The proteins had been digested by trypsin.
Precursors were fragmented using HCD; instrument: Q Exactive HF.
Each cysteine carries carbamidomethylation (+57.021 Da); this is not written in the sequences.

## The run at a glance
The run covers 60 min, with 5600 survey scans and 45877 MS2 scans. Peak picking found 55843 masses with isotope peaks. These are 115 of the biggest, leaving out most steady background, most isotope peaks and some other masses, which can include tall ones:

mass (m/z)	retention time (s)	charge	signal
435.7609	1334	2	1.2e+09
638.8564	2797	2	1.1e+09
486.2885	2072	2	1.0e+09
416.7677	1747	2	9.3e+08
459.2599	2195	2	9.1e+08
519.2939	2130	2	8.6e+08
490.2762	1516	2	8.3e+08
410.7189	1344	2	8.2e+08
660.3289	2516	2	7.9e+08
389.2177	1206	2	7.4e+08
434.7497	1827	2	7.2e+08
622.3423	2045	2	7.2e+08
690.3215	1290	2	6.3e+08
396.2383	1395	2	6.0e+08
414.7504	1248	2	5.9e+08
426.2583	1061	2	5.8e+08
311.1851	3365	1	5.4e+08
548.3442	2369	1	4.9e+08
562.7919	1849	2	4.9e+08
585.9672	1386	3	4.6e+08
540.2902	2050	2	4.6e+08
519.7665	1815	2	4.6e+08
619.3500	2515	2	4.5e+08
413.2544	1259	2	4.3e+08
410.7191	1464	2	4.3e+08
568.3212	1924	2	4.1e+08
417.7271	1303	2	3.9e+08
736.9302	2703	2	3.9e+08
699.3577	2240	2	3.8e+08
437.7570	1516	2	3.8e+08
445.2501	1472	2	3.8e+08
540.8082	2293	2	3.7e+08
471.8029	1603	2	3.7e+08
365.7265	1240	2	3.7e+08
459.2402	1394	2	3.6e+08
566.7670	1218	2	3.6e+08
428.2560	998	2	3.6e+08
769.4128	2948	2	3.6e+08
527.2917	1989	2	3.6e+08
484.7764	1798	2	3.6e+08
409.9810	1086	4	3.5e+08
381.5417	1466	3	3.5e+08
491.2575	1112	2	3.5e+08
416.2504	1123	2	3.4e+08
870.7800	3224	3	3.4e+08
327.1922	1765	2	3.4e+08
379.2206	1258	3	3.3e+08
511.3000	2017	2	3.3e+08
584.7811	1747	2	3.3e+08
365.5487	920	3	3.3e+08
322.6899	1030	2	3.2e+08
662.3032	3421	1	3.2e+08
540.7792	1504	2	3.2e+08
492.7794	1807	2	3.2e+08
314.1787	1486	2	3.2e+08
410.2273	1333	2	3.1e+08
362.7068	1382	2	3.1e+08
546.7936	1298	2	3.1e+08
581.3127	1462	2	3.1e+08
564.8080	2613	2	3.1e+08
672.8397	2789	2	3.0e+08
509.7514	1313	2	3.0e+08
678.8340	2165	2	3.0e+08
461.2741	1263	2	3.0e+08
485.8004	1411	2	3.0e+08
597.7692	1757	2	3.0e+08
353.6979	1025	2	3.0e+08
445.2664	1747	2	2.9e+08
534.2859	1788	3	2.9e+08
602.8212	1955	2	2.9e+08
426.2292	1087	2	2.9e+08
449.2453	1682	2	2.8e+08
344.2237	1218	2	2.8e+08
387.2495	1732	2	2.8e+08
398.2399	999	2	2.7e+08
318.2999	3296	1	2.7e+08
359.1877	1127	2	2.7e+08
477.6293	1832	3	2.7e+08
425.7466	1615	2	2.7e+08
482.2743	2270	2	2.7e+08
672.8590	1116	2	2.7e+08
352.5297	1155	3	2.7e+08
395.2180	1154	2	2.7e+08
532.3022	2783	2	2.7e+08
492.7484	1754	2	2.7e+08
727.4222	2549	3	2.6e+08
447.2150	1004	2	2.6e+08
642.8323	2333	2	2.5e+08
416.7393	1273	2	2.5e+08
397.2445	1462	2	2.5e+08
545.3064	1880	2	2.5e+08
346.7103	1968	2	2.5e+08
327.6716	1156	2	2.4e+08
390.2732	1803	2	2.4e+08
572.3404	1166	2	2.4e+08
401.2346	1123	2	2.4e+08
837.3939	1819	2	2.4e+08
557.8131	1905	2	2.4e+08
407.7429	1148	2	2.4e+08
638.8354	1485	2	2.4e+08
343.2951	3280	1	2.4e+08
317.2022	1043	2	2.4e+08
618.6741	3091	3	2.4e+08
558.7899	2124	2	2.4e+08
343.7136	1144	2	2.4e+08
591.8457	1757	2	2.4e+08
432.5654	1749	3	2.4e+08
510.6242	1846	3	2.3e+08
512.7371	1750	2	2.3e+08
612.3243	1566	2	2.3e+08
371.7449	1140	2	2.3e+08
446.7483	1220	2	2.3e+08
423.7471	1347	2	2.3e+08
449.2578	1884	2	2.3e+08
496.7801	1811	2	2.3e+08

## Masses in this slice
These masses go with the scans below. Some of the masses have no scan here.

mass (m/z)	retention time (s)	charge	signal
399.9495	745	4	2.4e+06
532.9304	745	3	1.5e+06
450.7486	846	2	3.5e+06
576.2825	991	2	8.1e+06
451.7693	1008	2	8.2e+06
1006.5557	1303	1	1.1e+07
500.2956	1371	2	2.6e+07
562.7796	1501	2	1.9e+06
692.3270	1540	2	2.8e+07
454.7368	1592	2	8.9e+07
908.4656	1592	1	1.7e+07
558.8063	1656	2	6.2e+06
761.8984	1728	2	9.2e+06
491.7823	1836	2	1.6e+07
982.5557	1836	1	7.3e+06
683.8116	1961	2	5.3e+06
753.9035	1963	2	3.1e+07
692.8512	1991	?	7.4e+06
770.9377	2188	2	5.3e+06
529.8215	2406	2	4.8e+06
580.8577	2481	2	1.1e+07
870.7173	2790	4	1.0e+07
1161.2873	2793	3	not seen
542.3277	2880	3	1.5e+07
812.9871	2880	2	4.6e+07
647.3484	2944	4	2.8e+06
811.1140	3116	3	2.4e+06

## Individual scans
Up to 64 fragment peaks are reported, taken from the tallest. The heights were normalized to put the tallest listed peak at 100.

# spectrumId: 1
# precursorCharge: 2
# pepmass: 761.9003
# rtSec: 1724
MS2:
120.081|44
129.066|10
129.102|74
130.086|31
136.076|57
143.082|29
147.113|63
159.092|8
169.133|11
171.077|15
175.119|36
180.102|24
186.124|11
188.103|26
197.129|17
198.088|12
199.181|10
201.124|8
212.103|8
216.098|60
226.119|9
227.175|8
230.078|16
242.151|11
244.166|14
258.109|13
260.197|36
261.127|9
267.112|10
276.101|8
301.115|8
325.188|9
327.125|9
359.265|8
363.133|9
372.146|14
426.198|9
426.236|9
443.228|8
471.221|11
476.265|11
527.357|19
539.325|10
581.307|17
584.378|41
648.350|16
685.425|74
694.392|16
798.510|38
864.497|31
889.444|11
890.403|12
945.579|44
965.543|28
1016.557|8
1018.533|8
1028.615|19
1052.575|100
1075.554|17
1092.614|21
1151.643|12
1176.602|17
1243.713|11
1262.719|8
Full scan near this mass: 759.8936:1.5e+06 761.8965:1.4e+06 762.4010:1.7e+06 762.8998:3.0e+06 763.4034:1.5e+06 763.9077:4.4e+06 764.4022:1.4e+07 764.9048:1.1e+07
What each peak is: 147.113 (y1 +K), 260.197 (y2 +I), 359.265 (y3 +V), 527.357 (y5 +PA), 584.378 (y6 +G), 685.425 (y7 +T), 798.510 (y8 +I), 945.579 (y9 +F), 1092.614 (y10 +M[+15.9949]), 216.098 (b2 +NT), 129.102 (y1-18), 130.086 (y1-17), 1028.615 (y10-64), 1243.713 (y12-64), 198.088 (b2-18), 188.103 (a2), 226.119 (internal GPA), 325.188 (internal GPAV), 363.133 (internal SQM[+15.9949]), 120.081 (imm(F))
Putative peptide: NTSQM[+15.9949]FITGPAVIK
Assignment confidence: very strong

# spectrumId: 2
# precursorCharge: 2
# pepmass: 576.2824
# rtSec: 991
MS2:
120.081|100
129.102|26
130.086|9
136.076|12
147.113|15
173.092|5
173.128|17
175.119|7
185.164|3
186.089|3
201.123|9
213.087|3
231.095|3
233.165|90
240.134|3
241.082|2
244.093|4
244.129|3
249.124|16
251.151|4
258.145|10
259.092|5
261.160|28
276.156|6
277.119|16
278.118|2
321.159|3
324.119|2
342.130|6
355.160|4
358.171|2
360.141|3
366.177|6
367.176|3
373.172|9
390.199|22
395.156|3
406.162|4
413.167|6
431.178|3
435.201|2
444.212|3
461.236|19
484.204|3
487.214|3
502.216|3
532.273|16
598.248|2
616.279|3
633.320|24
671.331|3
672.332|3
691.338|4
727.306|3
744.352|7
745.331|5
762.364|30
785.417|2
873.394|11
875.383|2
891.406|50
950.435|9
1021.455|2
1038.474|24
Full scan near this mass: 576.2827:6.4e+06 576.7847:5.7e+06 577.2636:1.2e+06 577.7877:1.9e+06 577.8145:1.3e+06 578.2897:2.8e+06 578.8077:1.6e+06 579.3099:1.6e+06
What each peak is: 147.113 (y1 +K), 276.156 (y2 +E), 461.236 (y4 +AN), 532.273 (y5 +A), 633.320 (y6 +T), 891.406 (y8 +EE), 1038.474 (y9 +F), 261.160 (b2 +IF), 390.199 (b3 +E), 762.364 (b7), 129.102 (y1-18), 130.086 (y1-17), 258.145 (y2-18), 373.172 (y3-17), 444.212 (y4-17), 745.331 (y7-17), 873.394 (y8-18), 1021.455 (y9-17), 744.352 (b7-18), 233.165 (a2), 173.092 (internal TA), 186.089 (internal AN), 213.087 (internal ET-18), 231.095 (internal ET), 241.082 (internal EE-18), 244.093 (internal NE), 244.129 (internal TAA), 249.124 (internal FE-28), 259.092 (internal EE), 277.119 (internal FE), 342.130 (internal EET-18), 358.171 (internal TAAN), 360.141 (internal EET), 406.162 (internal FEE), 431.178 (internal EETA), 120.081 (imm(F))
Putative peptide: IFEETAANEK
Assignment confidence: very strong

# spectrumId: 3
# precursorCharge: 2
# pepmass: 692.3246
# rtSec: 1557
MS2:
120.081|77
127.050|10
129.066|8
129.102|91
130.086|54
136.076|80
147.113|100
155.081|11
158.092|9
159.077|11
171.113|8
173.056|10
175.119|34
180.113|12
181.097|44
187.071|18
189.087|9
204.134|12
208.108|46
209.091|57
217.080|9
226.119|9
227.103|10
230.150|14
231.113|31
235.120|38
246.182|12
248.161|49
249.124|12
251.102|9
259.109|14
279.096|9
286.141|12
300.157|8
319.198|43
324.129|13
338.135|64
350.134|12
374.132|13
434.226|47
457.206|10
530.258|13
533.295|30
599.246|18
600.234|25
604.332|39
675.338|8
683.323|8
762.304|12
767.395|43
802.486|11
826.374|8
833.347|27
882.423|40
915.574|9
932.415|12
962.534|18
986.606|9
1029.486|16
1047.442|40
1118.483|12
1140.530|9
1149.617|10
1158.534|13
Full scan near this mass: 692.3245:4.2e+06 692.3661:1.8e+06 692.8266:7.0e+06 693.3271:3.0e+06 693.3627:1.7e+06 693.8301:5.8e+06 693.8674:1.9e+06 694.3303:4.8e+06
What each peak is: 147.113 (y1 +K), 248.161 (y2 +T), 319.198 (y3 +A), 434.226 (y4 +D), 533.295 (y5 +V), 604.332 (y6 +A), 767.395 (y7 +Y), 882.423 (y8 +D), 1029.486 (y9 +F), 1158.534 (y10 +E), 226.119 (b2 +QP), 129.102 (y1-18), 130.086 (y1-17), 230.150 (y2-18), 1140.530 (y10-18), 208.108 (b2-18), 209.091 (b2-17), 338.135 (b3-17), 599.246 (b5-18), 600.234 (b5-17), 762.304 (b6-18), 833.347 (b7-18), 932.415 (b8-18), 1047.442 (b9-18), 1118.483 (b10-18), 683.323 (parent-18^2), 159.077 (internal DA-28), 171.113 (internal AV), 187.071 (internal DA), 227.103 (internal PE), 251.102 (internal DY-28), 279.096 (internal DY), 286.141 (internal AVD), 350.134 (internal DYA), 120.081 (imm(F)), 136.076 (imm(Y))
Putative peptide: QPEFDYAVDATK
Assignment confidence: very strong

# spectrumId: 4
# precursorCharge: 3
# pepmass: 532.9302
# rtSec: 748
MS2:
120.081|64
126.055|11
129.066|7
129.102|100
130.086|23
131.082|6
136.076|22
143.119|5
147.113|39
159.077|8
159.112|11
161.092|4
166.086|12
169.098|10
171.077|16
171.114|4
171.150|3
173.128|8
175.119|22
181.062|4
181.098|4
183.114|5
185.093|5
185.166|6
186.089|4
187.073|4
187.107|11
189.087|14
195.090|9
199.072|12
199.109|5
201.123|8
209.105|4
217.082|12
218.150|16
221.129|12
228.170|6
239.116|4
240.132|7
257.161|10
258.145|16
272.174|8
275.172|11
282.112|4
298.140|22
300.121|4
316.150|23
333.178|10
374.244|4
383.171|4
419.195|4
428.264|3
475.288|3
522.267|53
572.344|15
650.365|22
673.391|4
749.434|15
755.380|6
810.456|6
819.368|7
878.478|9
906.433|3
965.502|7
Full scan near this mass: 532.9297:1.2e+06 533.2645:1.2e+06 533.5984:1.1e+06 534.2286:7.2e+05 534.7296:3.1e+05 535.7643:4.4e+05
What each peak is: 147.113 (y1 +K), 275.172 (y2 +Q), 374.244 (y3 +V), 475.288 (y4 +T), 572.344 (y5 +P), 673.391 (y6 +T), 810.456 (y7 +H), 217.082 (b2 +ES), 129.102 (y1-18), 130.086 (y1-17), 257.161 (y2-18), 258.145 (y2-17), 199.072 (b2-18), 300.121 (b3-18), 189.087 (a2), 120.081 (imm(F))
Putative peptide: ESTFQGHHTPTVQK
Assignment confidence: very strong

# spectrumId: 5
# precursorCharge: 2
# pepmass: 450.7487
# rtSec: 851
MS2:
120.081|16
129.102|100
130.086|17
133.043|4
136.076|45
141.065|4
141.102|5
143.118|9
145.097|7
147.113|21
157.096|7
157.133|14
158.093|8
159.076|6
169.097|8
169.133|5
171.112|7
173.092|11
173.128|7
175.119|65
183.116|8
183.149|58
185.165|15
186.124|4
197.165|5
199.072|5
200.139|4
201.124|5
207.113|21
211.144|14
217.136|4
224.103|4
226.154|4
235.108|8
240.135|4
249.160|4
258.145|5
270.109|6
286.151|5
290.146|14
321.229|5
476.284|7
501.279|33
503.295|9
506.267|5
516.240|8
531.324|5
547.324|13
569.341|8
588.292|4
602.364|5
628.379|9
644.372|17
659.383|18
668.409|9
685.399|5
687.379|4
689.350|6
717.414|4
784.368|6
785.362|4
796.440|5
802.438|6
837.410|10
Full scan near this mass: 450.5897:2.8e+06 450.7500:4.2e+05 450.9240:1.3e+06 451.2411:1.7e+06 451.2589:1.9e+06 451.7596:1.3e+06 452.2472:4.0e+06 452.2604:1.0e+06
What each peak is: 175.119 (y1 +R), 501.279 (y4 +PTQ), 158.093 (y1-17), 286.151 (y2-17), 240.135 (b5-18^2)
Putative peptide: KDVGPTQR
Assignment confidence: moderate
Other possibilities: SGPQIRDK - very weak
Different peptides fit this precursor.

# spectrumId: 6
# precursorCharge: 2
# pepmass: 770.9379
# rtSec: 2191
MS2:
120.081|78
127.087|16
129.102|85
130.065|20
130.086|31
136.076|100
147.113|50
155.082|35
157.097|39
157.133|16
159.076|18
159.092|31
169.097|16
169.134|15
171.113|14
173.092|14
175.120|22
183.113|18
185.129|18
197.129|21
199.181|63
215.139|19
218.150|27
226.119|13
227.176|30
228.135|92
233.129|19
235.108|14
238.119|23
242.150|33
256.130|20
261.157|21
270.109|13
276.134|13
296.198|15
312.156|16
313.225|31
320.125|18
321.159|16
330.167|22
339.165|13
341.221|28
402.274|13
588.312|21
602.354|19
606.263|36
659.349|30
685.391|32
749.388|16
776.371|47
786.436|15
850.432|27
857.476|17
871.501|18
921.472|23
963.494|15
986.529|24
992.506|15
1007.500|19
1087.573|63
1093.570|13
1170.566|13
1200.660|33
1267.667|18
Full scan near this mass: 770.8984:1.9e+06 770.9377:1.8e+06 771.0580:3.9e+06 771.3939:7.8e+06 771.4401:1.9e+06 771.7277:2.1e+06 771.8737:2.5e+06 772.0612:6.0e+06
What each peak is: 147.113 (y1 +K), 261.157 (y2 +N), 588.312 (y5 +NNV), 659.349 (y6 +A), 871.501 (y8 +VL), 986.529 (y9 +D), 1087.573 (y10 +T), 1200.660 (y11 +L), 157.097 (b2 +VG), 228.135 (b3 +A), 341.221 (b4 +L), 130.086 (y1-17), 129.102 (a2), 313.225 (a4), 242.150 (internal GAL), 312.156 (internal LTD-18), 330.167 (internal LTD)
Putative peptide: VGALLTDVLANNVNK
Assignment confidence: very strong
Probably mixed in: LLGTSAWYAPGTTAATM[+15.9949]AEAIAK, charge 3, m/z 771.06; its peaks: 218.150 (y2), 227.176 (b2), 402.274 (y4), 602.354 (y6), 749.388 (y7), 850.432 (y8), 921.472 (y9), 963.494 (b9), 992.506 (y10)

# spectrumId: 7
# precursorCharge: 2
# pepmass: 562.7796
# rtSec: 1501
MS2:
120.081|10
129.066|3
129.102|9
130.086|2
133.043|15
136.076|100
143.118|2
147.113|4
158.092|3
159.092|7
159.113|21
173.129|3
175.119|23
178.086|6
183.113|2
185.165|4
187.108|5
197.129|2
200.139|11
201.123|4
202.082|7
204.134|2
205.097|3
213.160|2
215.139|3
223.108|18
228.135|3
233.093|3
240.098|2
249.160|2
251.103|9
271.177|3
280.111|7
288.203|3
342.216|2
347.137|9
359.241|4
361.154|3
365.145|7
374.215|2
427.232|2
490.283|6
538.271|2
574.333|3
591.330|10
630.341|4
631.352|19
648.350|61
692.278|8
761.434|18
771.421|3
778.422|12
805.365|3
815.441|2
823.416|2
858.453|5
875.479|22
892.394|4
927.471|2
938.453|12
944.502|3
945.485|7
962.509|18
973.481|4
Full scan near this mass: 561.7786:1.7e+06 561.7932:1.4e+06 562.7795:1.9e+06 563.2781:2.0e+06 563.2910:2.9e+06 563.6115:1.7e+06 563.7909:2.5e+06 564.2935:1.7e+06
What each peak is: 175.119 (y1 +R), 374.215 (y3 +AQ), 574.333 (y5 +SL), 631.352 (y6 +G), 778.422 (y7 +F), 938.453 (y8 +C), 187.108 (b2 +SV), 347.137 (b3 +C), 158.092 (y1-17), 159.113 (a2), 120.081 (imm(F)), 133.043 (imm(C(cam)))
Putative peptide: SVCFGSLAQR
Assignment confidence: very strong

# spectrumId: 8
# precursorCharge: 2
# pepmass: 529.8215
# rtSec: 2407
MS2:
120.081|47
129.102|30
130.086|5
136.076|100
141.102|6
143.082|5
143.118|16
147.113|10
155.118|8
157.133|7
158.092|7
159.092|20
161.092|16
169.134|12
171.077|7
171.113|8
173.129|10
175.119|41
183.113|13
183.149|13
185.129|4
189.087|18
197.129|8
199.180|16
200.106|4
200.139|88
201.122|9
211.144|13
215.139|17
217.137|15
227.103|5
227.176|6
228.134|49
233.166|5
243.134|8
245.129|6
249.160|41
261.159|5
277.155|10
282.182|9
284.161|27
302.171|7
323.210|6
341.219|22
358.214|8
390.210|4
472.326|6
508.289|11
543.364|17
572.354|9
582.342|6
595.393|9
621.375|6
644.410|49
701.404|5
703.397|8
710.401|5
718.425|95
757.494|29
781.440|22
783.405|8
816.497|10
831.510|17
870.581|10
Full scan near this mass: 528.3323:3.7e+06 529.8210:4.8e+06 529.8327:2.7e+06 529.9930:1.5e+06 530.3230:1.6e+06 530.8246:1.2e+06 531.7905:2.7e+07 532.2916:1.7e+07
What each peak is: 175.119 (y1 +R), 508.289 (y4 +FVS), 621.375 (y5 +L), 718.425 (y6 +P), 831.510 (y7 +L), 228.134 (b2 +NL), 341.219 (b3 +L), 158.092 (y1-17), 701.404 (y6-17), 323.210 (b3-18), 200.139 (a2), 358.214 (internal PLF), 120.081 (imm(F))
Putative peptide: NLLPLFVSR
Assignment confidence: very strong

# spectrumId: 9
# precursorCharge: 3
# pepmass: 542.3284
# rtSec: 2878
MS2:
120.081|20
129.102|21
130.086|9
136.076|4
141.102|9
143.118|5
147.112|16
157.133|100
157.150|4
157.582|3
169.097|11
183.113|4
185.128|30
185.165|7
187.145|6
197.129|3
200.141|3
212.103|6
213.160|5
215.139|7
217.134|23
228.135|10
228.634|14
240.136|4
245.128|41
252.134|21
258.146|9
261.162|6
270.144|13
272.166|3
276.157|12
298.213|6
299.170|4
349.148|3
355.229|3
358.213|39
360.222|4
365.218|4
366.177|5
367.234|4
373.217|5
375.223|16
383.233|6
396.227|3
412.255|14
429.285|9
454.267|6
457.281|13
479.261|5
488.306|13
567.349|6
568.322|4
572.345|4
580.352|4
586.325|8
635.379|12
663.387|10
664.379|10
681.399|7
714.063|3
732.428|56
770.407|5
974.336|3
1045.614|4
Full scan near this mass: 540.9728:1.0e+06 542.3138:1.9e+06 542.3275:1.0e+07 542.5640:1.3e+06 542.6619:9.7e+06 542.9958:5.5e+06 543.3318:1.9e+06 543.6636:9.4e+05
What each peak is: 147.112 (y1 +K), 276.157 (y2 +E), 375.223 (y3 +V), 488.306 (y4 +L), 635.379 (y5 +F), 732.428 (y6 +P), 1045.614 (y9 +TLV), 664.379 (y12^2 +NPA), 185.128 (b2 +AI), 298.213 (b3 +L), 412.255 (b4 +N), 580.352 (b6 +PA), 681.399 (b7 +T), 129.102 (y1-18), 130.086 (y1-17), 258.146 (y2-18), 663.387 (b7-18), 157.133 (a2), 141.102 (internal PA-28), 169.097 (internal PA), 185.165 (internal LV-28), 187.145 (internal TL-28), 197.129 (internal VP), 200.141 (internal LN-28), 212.103 (internal NP), 213.160 (internal LV), 215.139 (internal TL), 217.134 (internal PF-28), 228.135 (internal LN), 245.128 (internal PF), 252.134 (internal PAT-18), 261.162 (internal FL), 270.144 (internal PAT), 358.213 (internal PFL), 396.227 (internal LNPA), 457.281 (internal LVPF), 586.325 (internal PFLVE), 120.081 (imm(F))
Putative peptide: AILNPATLVPFLVEK
Assignment confidence: very strong

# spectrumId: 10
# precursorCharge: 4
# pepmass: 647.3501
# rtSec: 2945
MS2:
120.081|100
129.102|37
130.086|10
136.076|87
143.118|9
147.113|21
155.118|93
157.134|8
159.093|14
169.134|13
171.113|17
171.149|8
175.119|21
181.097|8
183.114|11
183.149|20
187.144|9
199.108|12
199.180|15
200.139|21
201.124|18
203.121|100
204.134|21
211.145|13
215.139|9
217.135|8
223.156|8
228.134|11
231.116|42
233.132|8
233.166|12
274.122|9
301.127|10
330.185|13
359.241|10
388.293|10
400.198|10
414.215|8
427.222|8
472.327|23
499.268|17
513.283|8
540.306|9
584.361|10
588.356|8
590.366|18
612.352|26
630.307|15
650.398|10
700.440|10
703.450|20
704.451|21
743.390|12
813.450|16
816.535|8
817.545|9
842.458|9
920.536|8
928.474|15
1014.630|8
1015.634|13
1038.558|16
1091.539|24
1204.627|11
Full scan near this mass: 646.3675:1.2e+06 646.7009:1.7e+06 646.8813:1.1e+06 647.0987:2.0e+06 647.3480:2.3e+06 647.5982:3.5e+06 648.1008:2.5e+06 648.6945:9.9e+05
What each peak is: 147.113 (y1 +K), 388.293 (y3 +KL), 813.450 (y6 +YFD), 928.474 (y7 +D), 1091.539 (y8 +Y), 1204.627 (y9 +I), 231.116 (b2 +VM), 330.185 (b3 +V), 842.458 (b7), 129.102 (y1-18), 130.086 (y1-17), 203.121 (a2), 400.198 (internal VYH), 414.215 (internal YHI), 427.222 (internal PLSE), 499.268 (internal VVYH), 513.283 (internal VYHI), 540.306 (internal PLSEI), 120.081 (imm(F)), 136.076 (imm(Y))
Putative peptide: VMVVYHIPLSEIIYDYFDKLK at M+1
Assignment confidence: very strong

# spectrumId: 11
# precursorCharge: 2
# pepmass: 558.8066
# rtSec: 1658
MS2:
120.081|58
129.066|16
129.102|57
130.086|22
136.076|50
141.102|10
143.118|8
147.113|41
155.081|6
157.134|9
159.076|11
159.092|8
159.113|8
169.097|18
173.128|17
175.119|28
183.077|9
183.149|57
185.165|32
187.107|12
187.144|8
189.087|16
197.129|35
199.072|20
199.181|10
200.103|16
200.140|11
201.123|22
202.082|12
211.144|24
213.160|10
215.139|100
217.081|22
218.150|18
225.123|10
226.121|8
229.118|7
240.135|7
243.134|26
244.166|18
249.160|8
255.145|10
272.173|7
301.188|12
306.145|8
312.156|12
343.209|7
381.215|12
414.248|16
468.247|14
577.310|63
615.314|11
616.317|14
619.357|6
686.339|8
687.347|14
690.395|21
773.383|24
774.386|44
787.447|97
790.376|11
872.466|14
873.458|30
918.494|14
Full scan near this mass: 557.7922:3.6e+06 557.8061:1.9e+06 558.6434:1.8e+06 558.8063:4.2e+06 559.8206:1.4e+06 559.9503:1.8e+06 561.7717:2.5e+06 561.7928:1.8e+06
What each peak is: 175.119 (y1 +R), 272.173 (y2 +P), 343.209 (y3 +A), 414.248 (y4 +A), 577.310 (y5 +Y), 690.395 (y6 +I), 787.447 (y7 +P), 217.081 (b2 +DT), 255.145 (y2-17), 199.072 (b2-18), 312.156 (b3-18), 189.087 (a2), 240.135 (internal AAP), 306.145 (internal YAA), 136.076 (imm(Y))
Putative peptide: DTLPIYAAPR
Assignment confidence: very strong
Probably mixed in: EIVSAFSYAK, charge 2, m/z 557.79; its peaks: 147.113 (y1), 218.150 (y2), 243.134 (b2), 381.215 (y3), 468.247 (y4), 615.314 (y5), 773.383 (y7)

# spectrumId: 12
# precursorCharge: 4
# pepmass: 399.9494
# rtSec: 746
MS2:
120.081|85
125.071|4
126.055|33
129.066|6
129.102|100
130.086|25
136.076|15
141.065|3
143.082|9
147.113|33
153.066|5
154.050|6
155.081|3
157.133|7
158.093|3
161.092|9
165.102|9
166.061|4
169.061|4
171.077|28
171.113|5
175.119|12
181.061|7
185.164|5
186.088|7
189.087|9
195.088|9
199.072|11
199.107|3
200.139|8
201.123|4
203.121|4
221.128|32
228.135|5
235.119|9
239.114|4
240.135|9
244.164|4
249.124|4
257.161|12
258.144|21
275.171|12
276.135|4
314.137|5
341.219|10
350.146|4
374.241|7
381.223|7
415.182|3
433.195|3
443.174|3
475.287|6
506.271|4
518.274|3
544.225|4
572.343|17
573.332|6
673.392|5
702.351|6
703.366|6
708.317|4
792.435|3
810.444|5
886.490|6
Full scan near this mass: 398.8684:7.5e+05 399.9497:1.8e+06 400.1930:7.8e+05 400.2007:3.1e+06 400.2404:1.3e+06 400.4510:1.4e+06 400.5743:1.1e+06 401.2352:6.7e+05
Same neutral mass as scan 4, at another charge and at about the same time. The peaks in common include scan 4's y1, y2, y3, y4, y5, y6 and y7.
What each peak is: 147.113 (y1 +K), 275.171 (y2 +Q), 374.241 (y3 +V), 475.287 (y4 +T), 572.343 (y5 +P), 673.392 (y6 +T), 810.444 (y7 +H), 129.102 (y1-18), 130.086 (y1-17), 257.161 (y2-18), 258.144 (y2-17), 792.435 (y7-18), 199.072 (b2-18), 189.087 (a2), 433.195 (internal GHHT), 120.081 (imm(F))
Putative peptide: ESTFQGHHTPTVQK
Assignment confidence: very strong

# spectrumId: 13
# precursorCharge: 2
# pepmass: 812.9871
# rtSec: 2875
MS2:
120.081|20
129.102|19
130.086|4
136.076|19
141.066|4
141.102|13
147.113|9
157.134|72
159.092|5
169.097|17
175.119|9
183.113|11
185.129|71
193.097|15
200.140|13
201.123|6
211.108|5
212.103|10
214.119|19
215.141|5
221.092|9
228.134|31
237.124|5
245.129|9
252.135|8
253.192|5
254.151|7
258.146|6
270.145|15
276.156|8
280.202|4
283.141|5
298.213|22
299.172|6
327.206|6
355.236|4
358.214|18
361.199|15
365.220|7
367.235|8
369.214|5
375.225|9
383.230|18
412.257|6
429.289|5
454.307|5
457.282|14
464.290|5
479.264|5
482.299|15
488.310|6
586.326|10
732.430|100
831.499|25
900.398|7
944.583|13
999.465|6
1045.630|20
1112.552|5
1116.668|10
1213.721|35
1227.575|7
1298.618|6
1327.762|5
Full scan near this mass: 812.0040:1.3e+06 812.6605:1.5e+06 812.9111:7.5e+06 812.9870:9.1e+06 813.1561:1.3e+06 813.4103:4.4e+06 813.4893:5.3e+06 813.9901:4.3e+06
Same neutral mass as scan 9, in a different charge state and at about the same time. Recurring here: that scan's b3, b4, y1, y2, y3, y4, y6 and y9.
What each peak is: 147.113 (y1 +K), 276.156 (y2 +E), 375.225 (y3 +V), 488.310 (y4 +L), 732.430 (y6 +PF), 831.499 (y7 +V), 944.583 (y8 +L), 1045.630 (y9 +T), 1116.668 (y10 +A), 1213.721 (y11 +P), 1327.762 (y12 +N), 185.129 (b2 +AI), 298.213 (b3 +L), 412.257 (b4 +N), 129.102 (y1-18), 130.086 (y1-17), 258.146 (y2-18), 280.202 (b3-18), 157.134 (a2), 141.102 (internal PA-28), 169.097 (internal PA), 200.140 (internal LN-28), 212.103 (internal NP), 215.141 (internal TL), 228.134 (internal LN), 245.129 (internal PF), 252.135 (internal PAT-18), 270.145 (internal PAT), 283.141 (internal NPA), 358.214 (internal PFL), 383.230 (internal PATL), 457.282 (internal LVPF), 482.299 (internal PATLV), 586.326 (internal PFLVE), 120.081 (imm(F))
Putative peptide: AILNPATLVPFLVEK
Assignment confidence: very strong

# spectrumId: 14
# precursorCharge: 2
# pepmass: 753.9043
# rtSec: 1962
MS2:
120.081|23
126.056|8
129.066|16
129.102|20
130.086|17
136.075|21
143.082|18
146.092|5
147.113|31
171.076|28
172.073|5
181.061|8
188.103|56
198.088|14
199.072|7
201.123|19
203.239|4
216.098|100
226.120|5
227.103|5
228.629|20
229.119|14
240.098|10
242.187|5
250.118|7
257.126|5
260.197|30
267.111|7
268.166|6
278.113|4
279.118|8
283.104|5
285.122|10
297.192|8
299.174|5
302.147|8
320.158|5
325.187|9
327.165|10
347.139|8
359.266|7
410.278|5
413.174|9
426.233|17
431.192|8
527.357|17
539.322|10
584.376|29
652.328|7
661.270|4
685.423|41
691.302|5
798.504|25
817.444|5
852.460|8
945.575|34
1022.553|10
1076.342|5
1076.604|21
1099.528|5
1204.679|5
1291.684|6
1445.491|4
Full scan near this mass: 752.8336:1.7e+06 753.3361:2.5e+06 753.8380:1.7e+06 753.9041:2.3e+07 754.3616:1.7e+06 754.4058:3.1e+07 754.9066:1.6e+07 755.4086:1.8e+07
Against scan 1, the neutral mass is about 15.99 Da lighter. The peaks in common include scan 1's y1, y2, y3, y5, y6, y7, y8 and y9. Shifted by that mass: scan 1's y10 to 1076.604.
What each peak is: 147.113 (y1 +K), 260.197 (y2 +I), 359.266 (y3 +V), 527.357 (y5 +PA), 584.376 (y6 +G), 685.423 (y7 +T), 798.504 (y8 +I), 945.575 (y9 +F), 1076.604 (y10 +M), 1204.679 (y11 +Q), 216.098 (b2 +NT), 431.192 (b4 +SQ), 129.102 (y1-18), 130.086 (y1-17), 242.187 (y2-18), 198.088 (b2-18), 199.072 (b2-17), 285.122 (b3-18), 413.174 (b4-18), 188.103 (a2), 226.120 (internal GPA), 268.166 (internal PAV), 279.118 (internal MF), 325.187 (internal GPAV), 327.165 (internal TGPA), 347.139 (internal SQM), 120.081 (imm(F))
Putative peptide: NTSQMFITGPAVIK
Assignment confidence: very strong

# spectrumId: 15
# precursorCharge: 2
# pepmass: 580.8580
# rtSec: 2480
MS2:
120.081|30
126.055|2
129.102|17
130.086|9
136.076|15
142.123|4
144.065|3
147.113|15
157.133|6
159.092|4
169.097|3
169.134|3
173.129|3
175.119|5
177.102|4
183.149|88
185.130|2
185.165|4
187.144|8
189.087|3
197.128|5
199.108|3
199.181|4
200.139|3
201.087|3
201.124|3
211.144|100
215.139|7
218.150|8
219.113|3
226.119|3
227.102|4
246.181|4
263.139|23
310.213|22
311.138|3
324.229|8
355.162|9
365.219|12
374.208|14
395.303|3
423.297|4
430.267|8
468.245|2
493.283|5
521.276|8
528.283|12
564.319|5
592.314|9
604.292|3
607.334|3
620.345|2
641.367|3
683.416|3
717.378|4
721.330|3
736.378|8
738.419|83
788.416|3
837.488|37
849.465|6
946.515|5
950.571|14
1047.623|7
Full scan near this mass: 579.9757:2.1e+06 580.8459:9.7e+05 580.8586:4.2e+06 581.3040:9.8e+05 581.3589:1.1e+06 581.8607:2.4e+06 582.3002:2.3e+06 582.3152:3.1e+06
What each peak is: 147.113 (y1 +K), 218.150 (y2 +A), 365.219 (y3 +F), 528.283 (y4 +Y), 641.367 (y5 +L), 738.419 (y6 +P), 837.488 (y7 +V), 950.571 (y8 +I), 1047.623 (y9 +P), 211.144 (b2 +IP), 324.229 (b3 +I), 423.297 (b4 +V), 129.102 (y1-18), 130.086 (y1-17), 200.139 (y2-18), 201.124 (y2-17), 183.149 (a2), 395.303 (a4), 169.134 (internal VP-28), 197.128 (internal VP), 219.113 (internal FA), 310.213 (internal PIV), 311.138 (internal YF), 374.208 (internal PLY), 521.276 (internal PLYF), 592.314 (internal PLYFA), 683.416 (internal PIVPLY), 120.081 (imm(F)), 136.076 (imm(Y))
Putative peptide: IPIVPLYFAK
Assignment confidence: very strong

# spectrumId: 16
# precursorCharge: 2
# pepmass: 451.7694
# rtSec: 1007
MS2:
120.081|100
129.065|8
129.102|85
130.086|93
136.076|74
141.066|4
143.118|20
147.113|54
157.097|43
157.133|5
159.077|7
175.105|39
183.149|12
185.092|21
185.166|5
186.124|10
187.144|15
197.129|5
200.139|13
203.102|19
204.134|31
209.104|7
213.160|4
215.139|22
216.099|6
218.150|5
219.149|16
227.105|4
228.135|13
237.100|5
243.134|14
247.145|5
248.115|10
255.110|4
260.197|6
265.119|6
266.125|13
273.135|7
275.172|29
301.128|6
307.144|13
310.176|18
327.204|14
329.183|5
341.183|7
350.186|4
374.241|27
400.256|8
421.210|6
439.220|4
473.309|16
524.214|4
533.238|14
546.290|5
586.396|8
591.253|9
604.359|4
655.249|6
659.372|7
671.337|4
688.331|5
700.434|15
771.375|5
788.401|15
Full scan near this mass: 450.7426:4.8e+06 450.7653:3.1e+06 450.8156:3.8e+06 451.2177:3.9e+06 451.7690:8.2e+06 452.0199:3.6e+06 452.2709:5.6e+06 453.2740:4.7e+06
What each peak is: 147.113 (y1 +K), 204.134 (y2 +G), 275.172 (y3 +A), 374.241 (y4 +V), 473.309 (y5 +V), 586.396 (y6 +L), 700.434 (y7 +N), 203.102 (b2 +TT), 129.102 (y1-18), 130.086 (y1-17), 186.124 (y2-18), 185.092 (b2-18), 175.105 (a2), 228.135 (internal VAG), 327.204 (internal NLV), 329.183 (internal TNL)
Putative peptide: TTNLVVAGK
Assignment confidence: very strong

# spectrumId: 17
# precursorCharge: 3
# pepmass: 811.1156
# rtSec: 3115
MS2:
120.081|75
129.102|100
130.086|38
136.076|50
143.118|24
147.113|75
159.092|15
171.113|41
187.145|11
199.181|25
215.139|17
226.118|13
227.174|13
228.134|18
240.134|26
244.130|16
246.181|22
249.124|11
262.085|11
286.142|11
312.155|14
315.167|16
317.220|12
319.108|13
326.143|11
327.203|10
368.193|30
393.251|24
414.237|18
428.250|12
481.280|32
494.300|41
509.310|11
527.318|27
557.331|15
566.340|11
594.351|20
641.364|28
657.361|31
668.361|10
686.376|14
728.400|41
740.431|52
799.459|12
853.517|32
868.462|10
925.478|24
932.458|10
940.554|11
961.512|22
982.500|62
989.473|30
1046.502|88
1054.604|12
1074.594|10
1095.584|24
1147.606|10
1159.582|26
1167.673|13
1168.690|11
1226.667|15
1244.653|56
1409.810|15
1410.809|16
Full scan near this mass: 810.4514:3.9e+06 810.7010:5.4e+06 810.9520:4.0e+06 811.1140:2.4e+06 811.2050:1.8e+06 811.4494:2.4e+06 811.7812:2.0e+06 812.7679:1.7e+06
What each peak is: 147.113 (y1 +K), 317.220 (y3 +GL), 1147.606 (y10), 1244.653 (y11 +P), 961.512 (b9), 1074.594 (b10 +I), 129.102 (y1-18), 130.086 (y1-17), 240.134 (internal PAA), 368.193 (internal PAAQ), 481.280 (internal PAAQI), 120.081 (imm(F)), 136.076 (imm(Y)), 159.092 (imm(W))
Putative peptide: YGFLLPAAQIIPTAEETWLGLK
Assignment confidence: strong

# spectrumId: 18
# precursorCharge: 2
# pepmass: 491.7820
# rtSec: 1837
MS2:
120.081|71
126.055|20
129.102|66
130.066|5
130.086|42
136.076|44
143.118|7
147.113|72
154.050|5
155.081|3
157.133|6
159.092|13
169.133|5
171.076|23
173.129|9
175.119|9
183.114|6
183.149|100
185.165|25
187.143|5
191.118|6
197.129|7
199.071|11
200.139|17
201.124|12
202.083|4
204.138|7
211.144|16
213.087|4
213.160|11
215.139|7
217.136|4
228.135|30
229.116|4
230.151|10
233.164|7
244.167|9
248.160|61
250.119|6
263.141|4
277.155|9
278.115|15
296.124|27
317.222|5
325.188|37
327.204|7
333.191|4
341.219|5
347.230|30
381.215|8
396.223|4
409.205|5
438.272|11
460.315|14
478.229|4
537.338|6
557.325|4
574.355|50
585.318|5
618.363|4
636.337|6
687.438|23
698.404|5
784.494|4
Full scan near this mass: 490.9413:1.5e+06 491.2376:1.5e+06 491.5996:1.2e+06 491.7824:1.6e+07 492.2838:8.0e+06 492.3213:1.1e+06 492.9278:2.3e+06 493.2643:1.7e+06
What each peak is: 147.113 (y1 +K), 248.160 (y2 +T), 347.230 (y3 +V), 460.315 (y4 +I), 574.355 (y5 +N), 687.438 (y6 +I), 784.494 (y7 +P), 199.071 (b2 +[-17.0265]-QS), 296.124 (b3 +P), 409.205 (b4 +I), 636.337 (b6 +NI), 129.102 (y1-18), 130.086 (y1-17), 230.151 (y2-18), 557.325 (y5-17), 278.115 (b3-18), 171.076 (a2), 381.215 (a4), 325.188 (internal PIN), 327.204 (internal NIV), 341.219 (internal INI), 438.272 (internal PINI), 537.338 (internal PINIV)
Putative peptide: [-17.0265]-QSPINIVTK
Assignment confidence: very strong

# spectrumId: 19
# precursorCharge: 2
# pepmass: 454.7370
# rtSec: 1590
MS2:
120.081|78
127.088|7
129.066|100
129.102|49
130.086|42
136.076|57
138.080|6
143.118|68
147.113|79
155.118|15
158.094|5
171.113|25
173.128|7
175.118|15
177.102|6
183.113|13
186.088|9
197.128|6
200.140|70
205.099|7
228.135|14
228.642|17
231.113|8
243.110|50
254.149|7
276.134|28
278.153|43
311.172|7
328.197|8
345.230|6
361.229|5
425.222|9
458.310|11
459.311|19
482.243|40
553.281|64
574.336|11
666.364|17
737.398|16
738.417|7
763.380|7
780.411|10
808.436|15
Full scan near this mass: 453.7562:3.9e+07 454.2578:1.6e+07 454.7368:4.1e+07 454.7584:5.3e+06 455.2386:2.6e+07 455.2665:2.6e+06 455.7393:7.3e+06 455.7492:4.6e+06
What each peak is: 147.113 (y1 +K), 278.153 (y2 +M), 425.222 (y3 +F), 482.243 (y4 +G), 553.281 (y5 +A), 666.364 (y6 +I), 780.411 (y7 +N), 129.066 (b2 +GA), 243.110 (b3 +N), 129.102 (y1-18), 130.086 (y1-17), 763.380 (y7-17), 158.094 (internal AN-28), 177.102 (internal GF-28), 186.088 (internal AN), 200.140 (internal NI-28), 205.099 (internal GF), 228.135 (internal NI), 276.134 (internal AGF), 120.081 (imm(F))
Putative peptide: GANIAGFMK
Assignment confidence: very strong

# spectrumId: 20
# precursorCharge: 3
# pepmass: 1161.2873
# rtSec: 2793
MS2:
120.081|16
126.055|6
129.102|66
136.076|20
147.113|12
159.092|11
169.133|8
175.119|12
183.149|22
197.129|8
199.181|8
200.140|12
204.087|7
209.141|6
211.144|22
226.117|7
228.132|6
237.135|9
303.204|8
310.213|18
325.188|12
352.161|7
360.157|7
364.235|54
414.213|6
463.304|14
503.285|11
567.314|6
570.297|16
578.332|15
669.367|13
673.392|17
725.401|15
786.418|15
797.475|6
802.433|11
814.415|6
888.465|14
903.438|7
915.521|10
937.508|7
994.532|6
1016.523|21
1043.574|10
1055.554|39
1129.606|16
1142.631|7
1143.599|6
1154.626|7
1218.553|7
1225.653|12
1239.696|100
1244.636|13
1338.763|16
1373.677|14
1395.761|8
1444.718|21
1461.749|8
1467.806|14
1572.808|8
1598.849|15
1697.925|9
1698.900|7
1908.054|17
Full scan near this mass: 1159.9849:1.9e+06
What each peak is: 147.113 (y1 +K), 303.204 (y3 +GV), 503.285 (y5 +AE), 673.392 (y7 +GL), 802.433 (y8 +E), 915.521 (y9 +L), 1043.574 (y10 +Q), 1239.696 (y12 +PV), 1338.763 (y13 +V), 1467.806 (y14 +E), 1598.849 (y15 +M), 1697.925 (y16 +V), 1908.054 (y18 +PI), 364.235 (b3 +ILH), 463.304 (b4 +V), 578.332 (b5 +D), 725.401 (b6 +F), 888.465 (b7 +Y), 1016.523 (b8 +Q), 1129.606 (b9 +I), 1244.636 (b10 +D), 1373.677 (b11 +E), 1444.718 (b12 +A), 1572.808 (b13 +K), 129.102 (y1-18), 199.181 (a2), 1154.626 (parent-18^3), 169.133 (internal VP-28), 183.149 (internal PI-28), 197.129 (internal VP), 200.140 (internal AK), 209.141 (internal HV-28), 211.144 (internal PI), 237.135 (internal HV), 310.213 (internal PIV), 325.188 (internal PVQ), 352.161 (internal HVD), 567.314 (internal PVQLE), 570.297 (internal PIVME), 669.367 (internal PIVMEV), 120.081 (imm(F)), 136.076 (imm(Y))
Putative peptide: ILHVDFYQIDEAKPIVMEVPVQLEGLAEGVK at M+2
Assignment confidence: very strong

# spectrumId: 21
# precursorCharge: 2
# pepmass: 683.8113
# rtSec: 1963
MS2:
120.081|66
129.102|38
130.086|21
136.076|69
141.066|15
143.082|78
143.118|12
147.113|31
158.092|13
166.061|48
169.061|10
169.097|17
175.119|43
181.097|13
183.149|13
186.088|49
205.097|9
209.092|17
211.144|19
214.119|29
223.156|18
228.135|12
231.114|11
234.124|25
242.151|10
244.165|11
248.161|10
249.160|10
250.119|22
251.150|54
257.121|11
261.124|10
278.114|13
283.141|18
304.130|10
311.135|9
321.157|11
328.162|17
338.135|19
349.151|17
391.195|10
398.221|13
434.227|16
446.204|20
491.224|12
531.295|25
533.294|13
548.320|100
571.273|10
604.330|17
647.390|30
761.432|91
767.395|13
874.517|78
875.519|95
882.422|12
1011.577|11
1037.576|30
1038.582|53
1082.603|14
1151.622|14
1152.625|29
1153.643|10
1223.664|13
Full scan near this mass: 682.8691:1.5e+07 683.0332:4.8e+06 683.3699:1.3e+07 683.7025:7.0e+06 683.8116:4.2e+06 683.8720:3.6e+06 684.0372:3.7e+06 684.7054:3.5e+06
Against scan 3, the neutral mass is about 17.03 Da lighter. Shared peaks include that scan's y1, y2, y4, y5, y6, y7 and y8. Shifted by that mass: scan 3's b2 to 209.092.
What each peak is: 147.113 (y1 +K), 248.161 (y2 +T), 434.227 (y4 +DA), 533.294 (y5 +V), 604.330 (y6 +A), 767.395 (y7 +Y), 882.422 (y8 +D), 209.092 (b2 +[-17.0265]-QP), 338.135 (b3 +E), 129.102 (y1-18), 130.086 (y1-17), 181.097 (a2), 120.081 (imm(F)), 136.076 (imm(Y))
Putative peptide: [-17.0265]-QPEFDYAVDATK
Assignment confidence: very strong

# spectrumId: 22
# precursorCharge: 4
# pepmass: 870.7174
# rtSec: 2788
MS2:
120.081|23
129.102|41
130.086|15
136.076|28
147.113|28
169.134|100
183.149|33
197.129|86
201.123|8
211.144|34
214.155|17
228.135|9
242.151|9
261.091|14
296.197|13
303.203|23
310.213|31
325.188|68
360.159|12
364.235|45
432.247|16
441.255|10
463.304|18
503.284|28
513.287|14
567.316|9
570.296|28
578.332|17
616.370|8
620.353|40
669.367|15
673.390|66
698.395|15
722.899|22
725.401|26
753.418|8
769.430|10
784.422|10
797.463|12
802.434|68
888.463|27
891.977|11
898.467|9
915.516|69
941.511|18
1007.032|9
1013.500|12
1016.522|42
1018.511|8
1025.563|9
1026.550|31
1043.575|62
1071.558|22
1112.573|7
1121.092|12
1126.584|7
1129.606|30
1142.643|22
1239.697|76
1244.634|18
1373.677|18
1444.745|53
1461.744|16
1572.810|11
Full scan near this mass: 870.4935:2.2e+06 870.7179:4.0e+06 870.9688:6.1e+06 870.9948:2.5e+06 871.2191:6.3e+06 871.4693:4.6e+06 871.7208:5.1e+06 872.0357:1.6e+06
What each peak is: 147.113 (y1 +K), 303.203 (y3 +GV), 432.247 (y4 +E), 503.284 (y5 +A), 616.370 (y6 +L), 673.390 (y7 +G), 802.434 (y8 +E), 915.516 (y9 +L), 1043.575 (y10 +Q), 1142.643 (y11 +V), 1239.697 (y12 +P), 620.353 (y12^2), 784.422 (y22^3), 364.235 (b3 +ILH), 463.304 (b4 +V), 578.332 (b5 +D), 725.401 (b6 +F), 888.463 (b7 +Y), 1016.522 (b8 +Q), 1129.606 (b9 +I), 1244.634 (b10 +D), 1373.677 (b11 +E), 1572.810 (b13 +AK), 891.977 (b15^2 +PI), 941.511 (b16^2 +V), 1007.032 (b17^2 +M), 1071.558 (b18^2 +E), 1121.092 (b19^2 +V), 129.102 (y1-18), 130.086 (y1-17), 1025.563 (y10-18), 1026.550 (y10-17), 513.287 (y10-18^2), 1112.573 (b9-17), 169.134 (internal VP-28), 183.149 (internal PI-28), 197.129 (internal VP), 211.144 (internal PI), 214.155 (internal QI-28), 228.135 (internal VQ), 242.151 (internal QI), 261.091 (internal ME), 296.197 (internal VPV), 310.213 (internal PIV), 325.188 (internal PVQ), 360.159 (internal VME), 441.255 (internal PIVM), 567.316 (internal PVQLE), 570.296 (internal PIVME), 669.367 (internal PIVMEV), 120.081 (imm(F)), 136.076 (imm(Y))
Putative peptide: ILHVDFYQIDEAKPIVMEVPVQLEGLAEGVK
Assignment confidence: very strong

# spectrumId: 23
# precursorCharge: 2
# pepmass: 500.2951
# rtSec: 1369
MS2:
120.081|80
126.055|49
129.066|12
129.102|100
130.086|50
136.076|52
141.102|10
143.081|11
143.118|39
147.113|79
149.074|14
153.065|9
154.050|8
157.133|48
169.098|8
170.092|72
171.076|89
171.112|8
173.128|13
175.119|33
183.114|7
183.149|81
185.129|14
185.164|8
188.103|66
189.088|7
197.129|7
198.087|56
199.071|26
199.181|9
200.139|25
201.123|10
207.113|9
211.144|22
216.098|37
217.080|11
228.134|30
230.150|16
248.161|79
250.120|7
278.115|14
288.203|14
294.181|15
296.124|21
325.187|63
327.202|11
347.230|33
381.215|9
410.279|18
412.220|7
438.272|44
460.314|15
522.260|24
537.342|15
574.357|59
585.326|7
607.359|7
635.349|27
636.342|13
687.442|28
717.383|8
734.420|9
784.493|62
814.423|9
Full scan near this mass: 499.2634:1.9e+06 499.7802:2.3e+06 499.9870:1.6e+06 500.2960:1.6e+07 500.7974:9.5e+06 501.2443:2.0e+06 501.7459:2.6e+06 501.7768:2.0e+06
Compared with scan 18, the neutral mass is about 17.03 Da heavier. Recurring here: scan 18's y1, y2, y3, y4, y5, y6 and y7. Moved by the same mass: that scan's b2 to 216.098.
What each peak is: 147.113 (y1 +K), 248.161 (y2 +T), 347.230 (y3 +V), 460.314 (y4 +I), 574.357 (y5 +N), 687.442 (y6 +I), 784.493 (y7 +P), 216.098 (b2 +QS), 129.102 (y1-18), 130.086 (y1-17), 230.150 (y2-18), 198.087 (b2-18), 199.071 (b2-17), 296.124 (b3-17), 635.349 (b6-18), 636.342 (b6-17), 734.420 (b7-18), 188.103 (a2), 325.187 (internal PIN), 327.202 (internal NIV), 412.220 (internal SPIN), 438.272 (internal PINI), 537.342 (internal PINIV)
Putative peptide: QSPINIVTK
Assignment confidence: very strong

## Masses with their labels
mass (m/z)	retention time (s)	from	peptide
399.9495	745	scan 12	ESTFQGHHTPTVQK
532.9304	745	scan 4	ESTFQGHHTPTVQK
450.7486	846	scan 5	KDVGPTQR (uncertain)
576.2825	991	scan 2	IFEETAANEK
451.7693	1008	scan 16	TTNLVVAGK
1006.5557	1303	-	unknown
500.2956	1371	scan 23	QSPINIVTK
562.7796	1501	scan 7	SVCFGSLAQR
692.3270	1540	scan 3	QPEFDYAVDATK
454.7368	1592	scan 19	GANIAGFMK
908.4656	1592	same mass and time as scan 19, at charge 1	GANIAGFMK
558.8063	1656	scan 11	DTLPIYAAPR
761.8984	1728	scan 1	NTSQM[+15.9949]FITGPAVIK
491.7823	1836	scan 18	[-17.0265]-QSPINIVTK
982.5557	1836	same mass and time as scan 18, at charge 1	[-17.0265]-QSPINIVTK
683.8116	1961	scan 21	[-17.0265]-QPEFDYAVDATK
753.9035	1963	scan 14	NTSQMFITGPAVIK
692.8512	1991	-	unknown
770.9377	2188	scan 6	VGALLTDVLANNVNK
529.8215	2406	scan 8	NLLPLFVSR
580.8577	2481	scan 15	IPIVPLYFAK
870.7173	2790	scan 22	ILHVDFYQIDEAKPIVMEVPVQLEGLAEGVK
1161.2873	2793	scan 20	ILHVDFYQIDEAKPIVMEVPVQLEGLAEGVK at M+2
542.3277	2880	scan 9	AILNPATLVPFLVEK
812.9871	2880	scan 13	AILNPATLVPFLVEK
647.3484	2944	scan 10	VMVVYHIPLSEIIYDYFDKLK at M+1
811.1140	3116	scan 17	YGFLLPAAQIIPTAEETWLGLK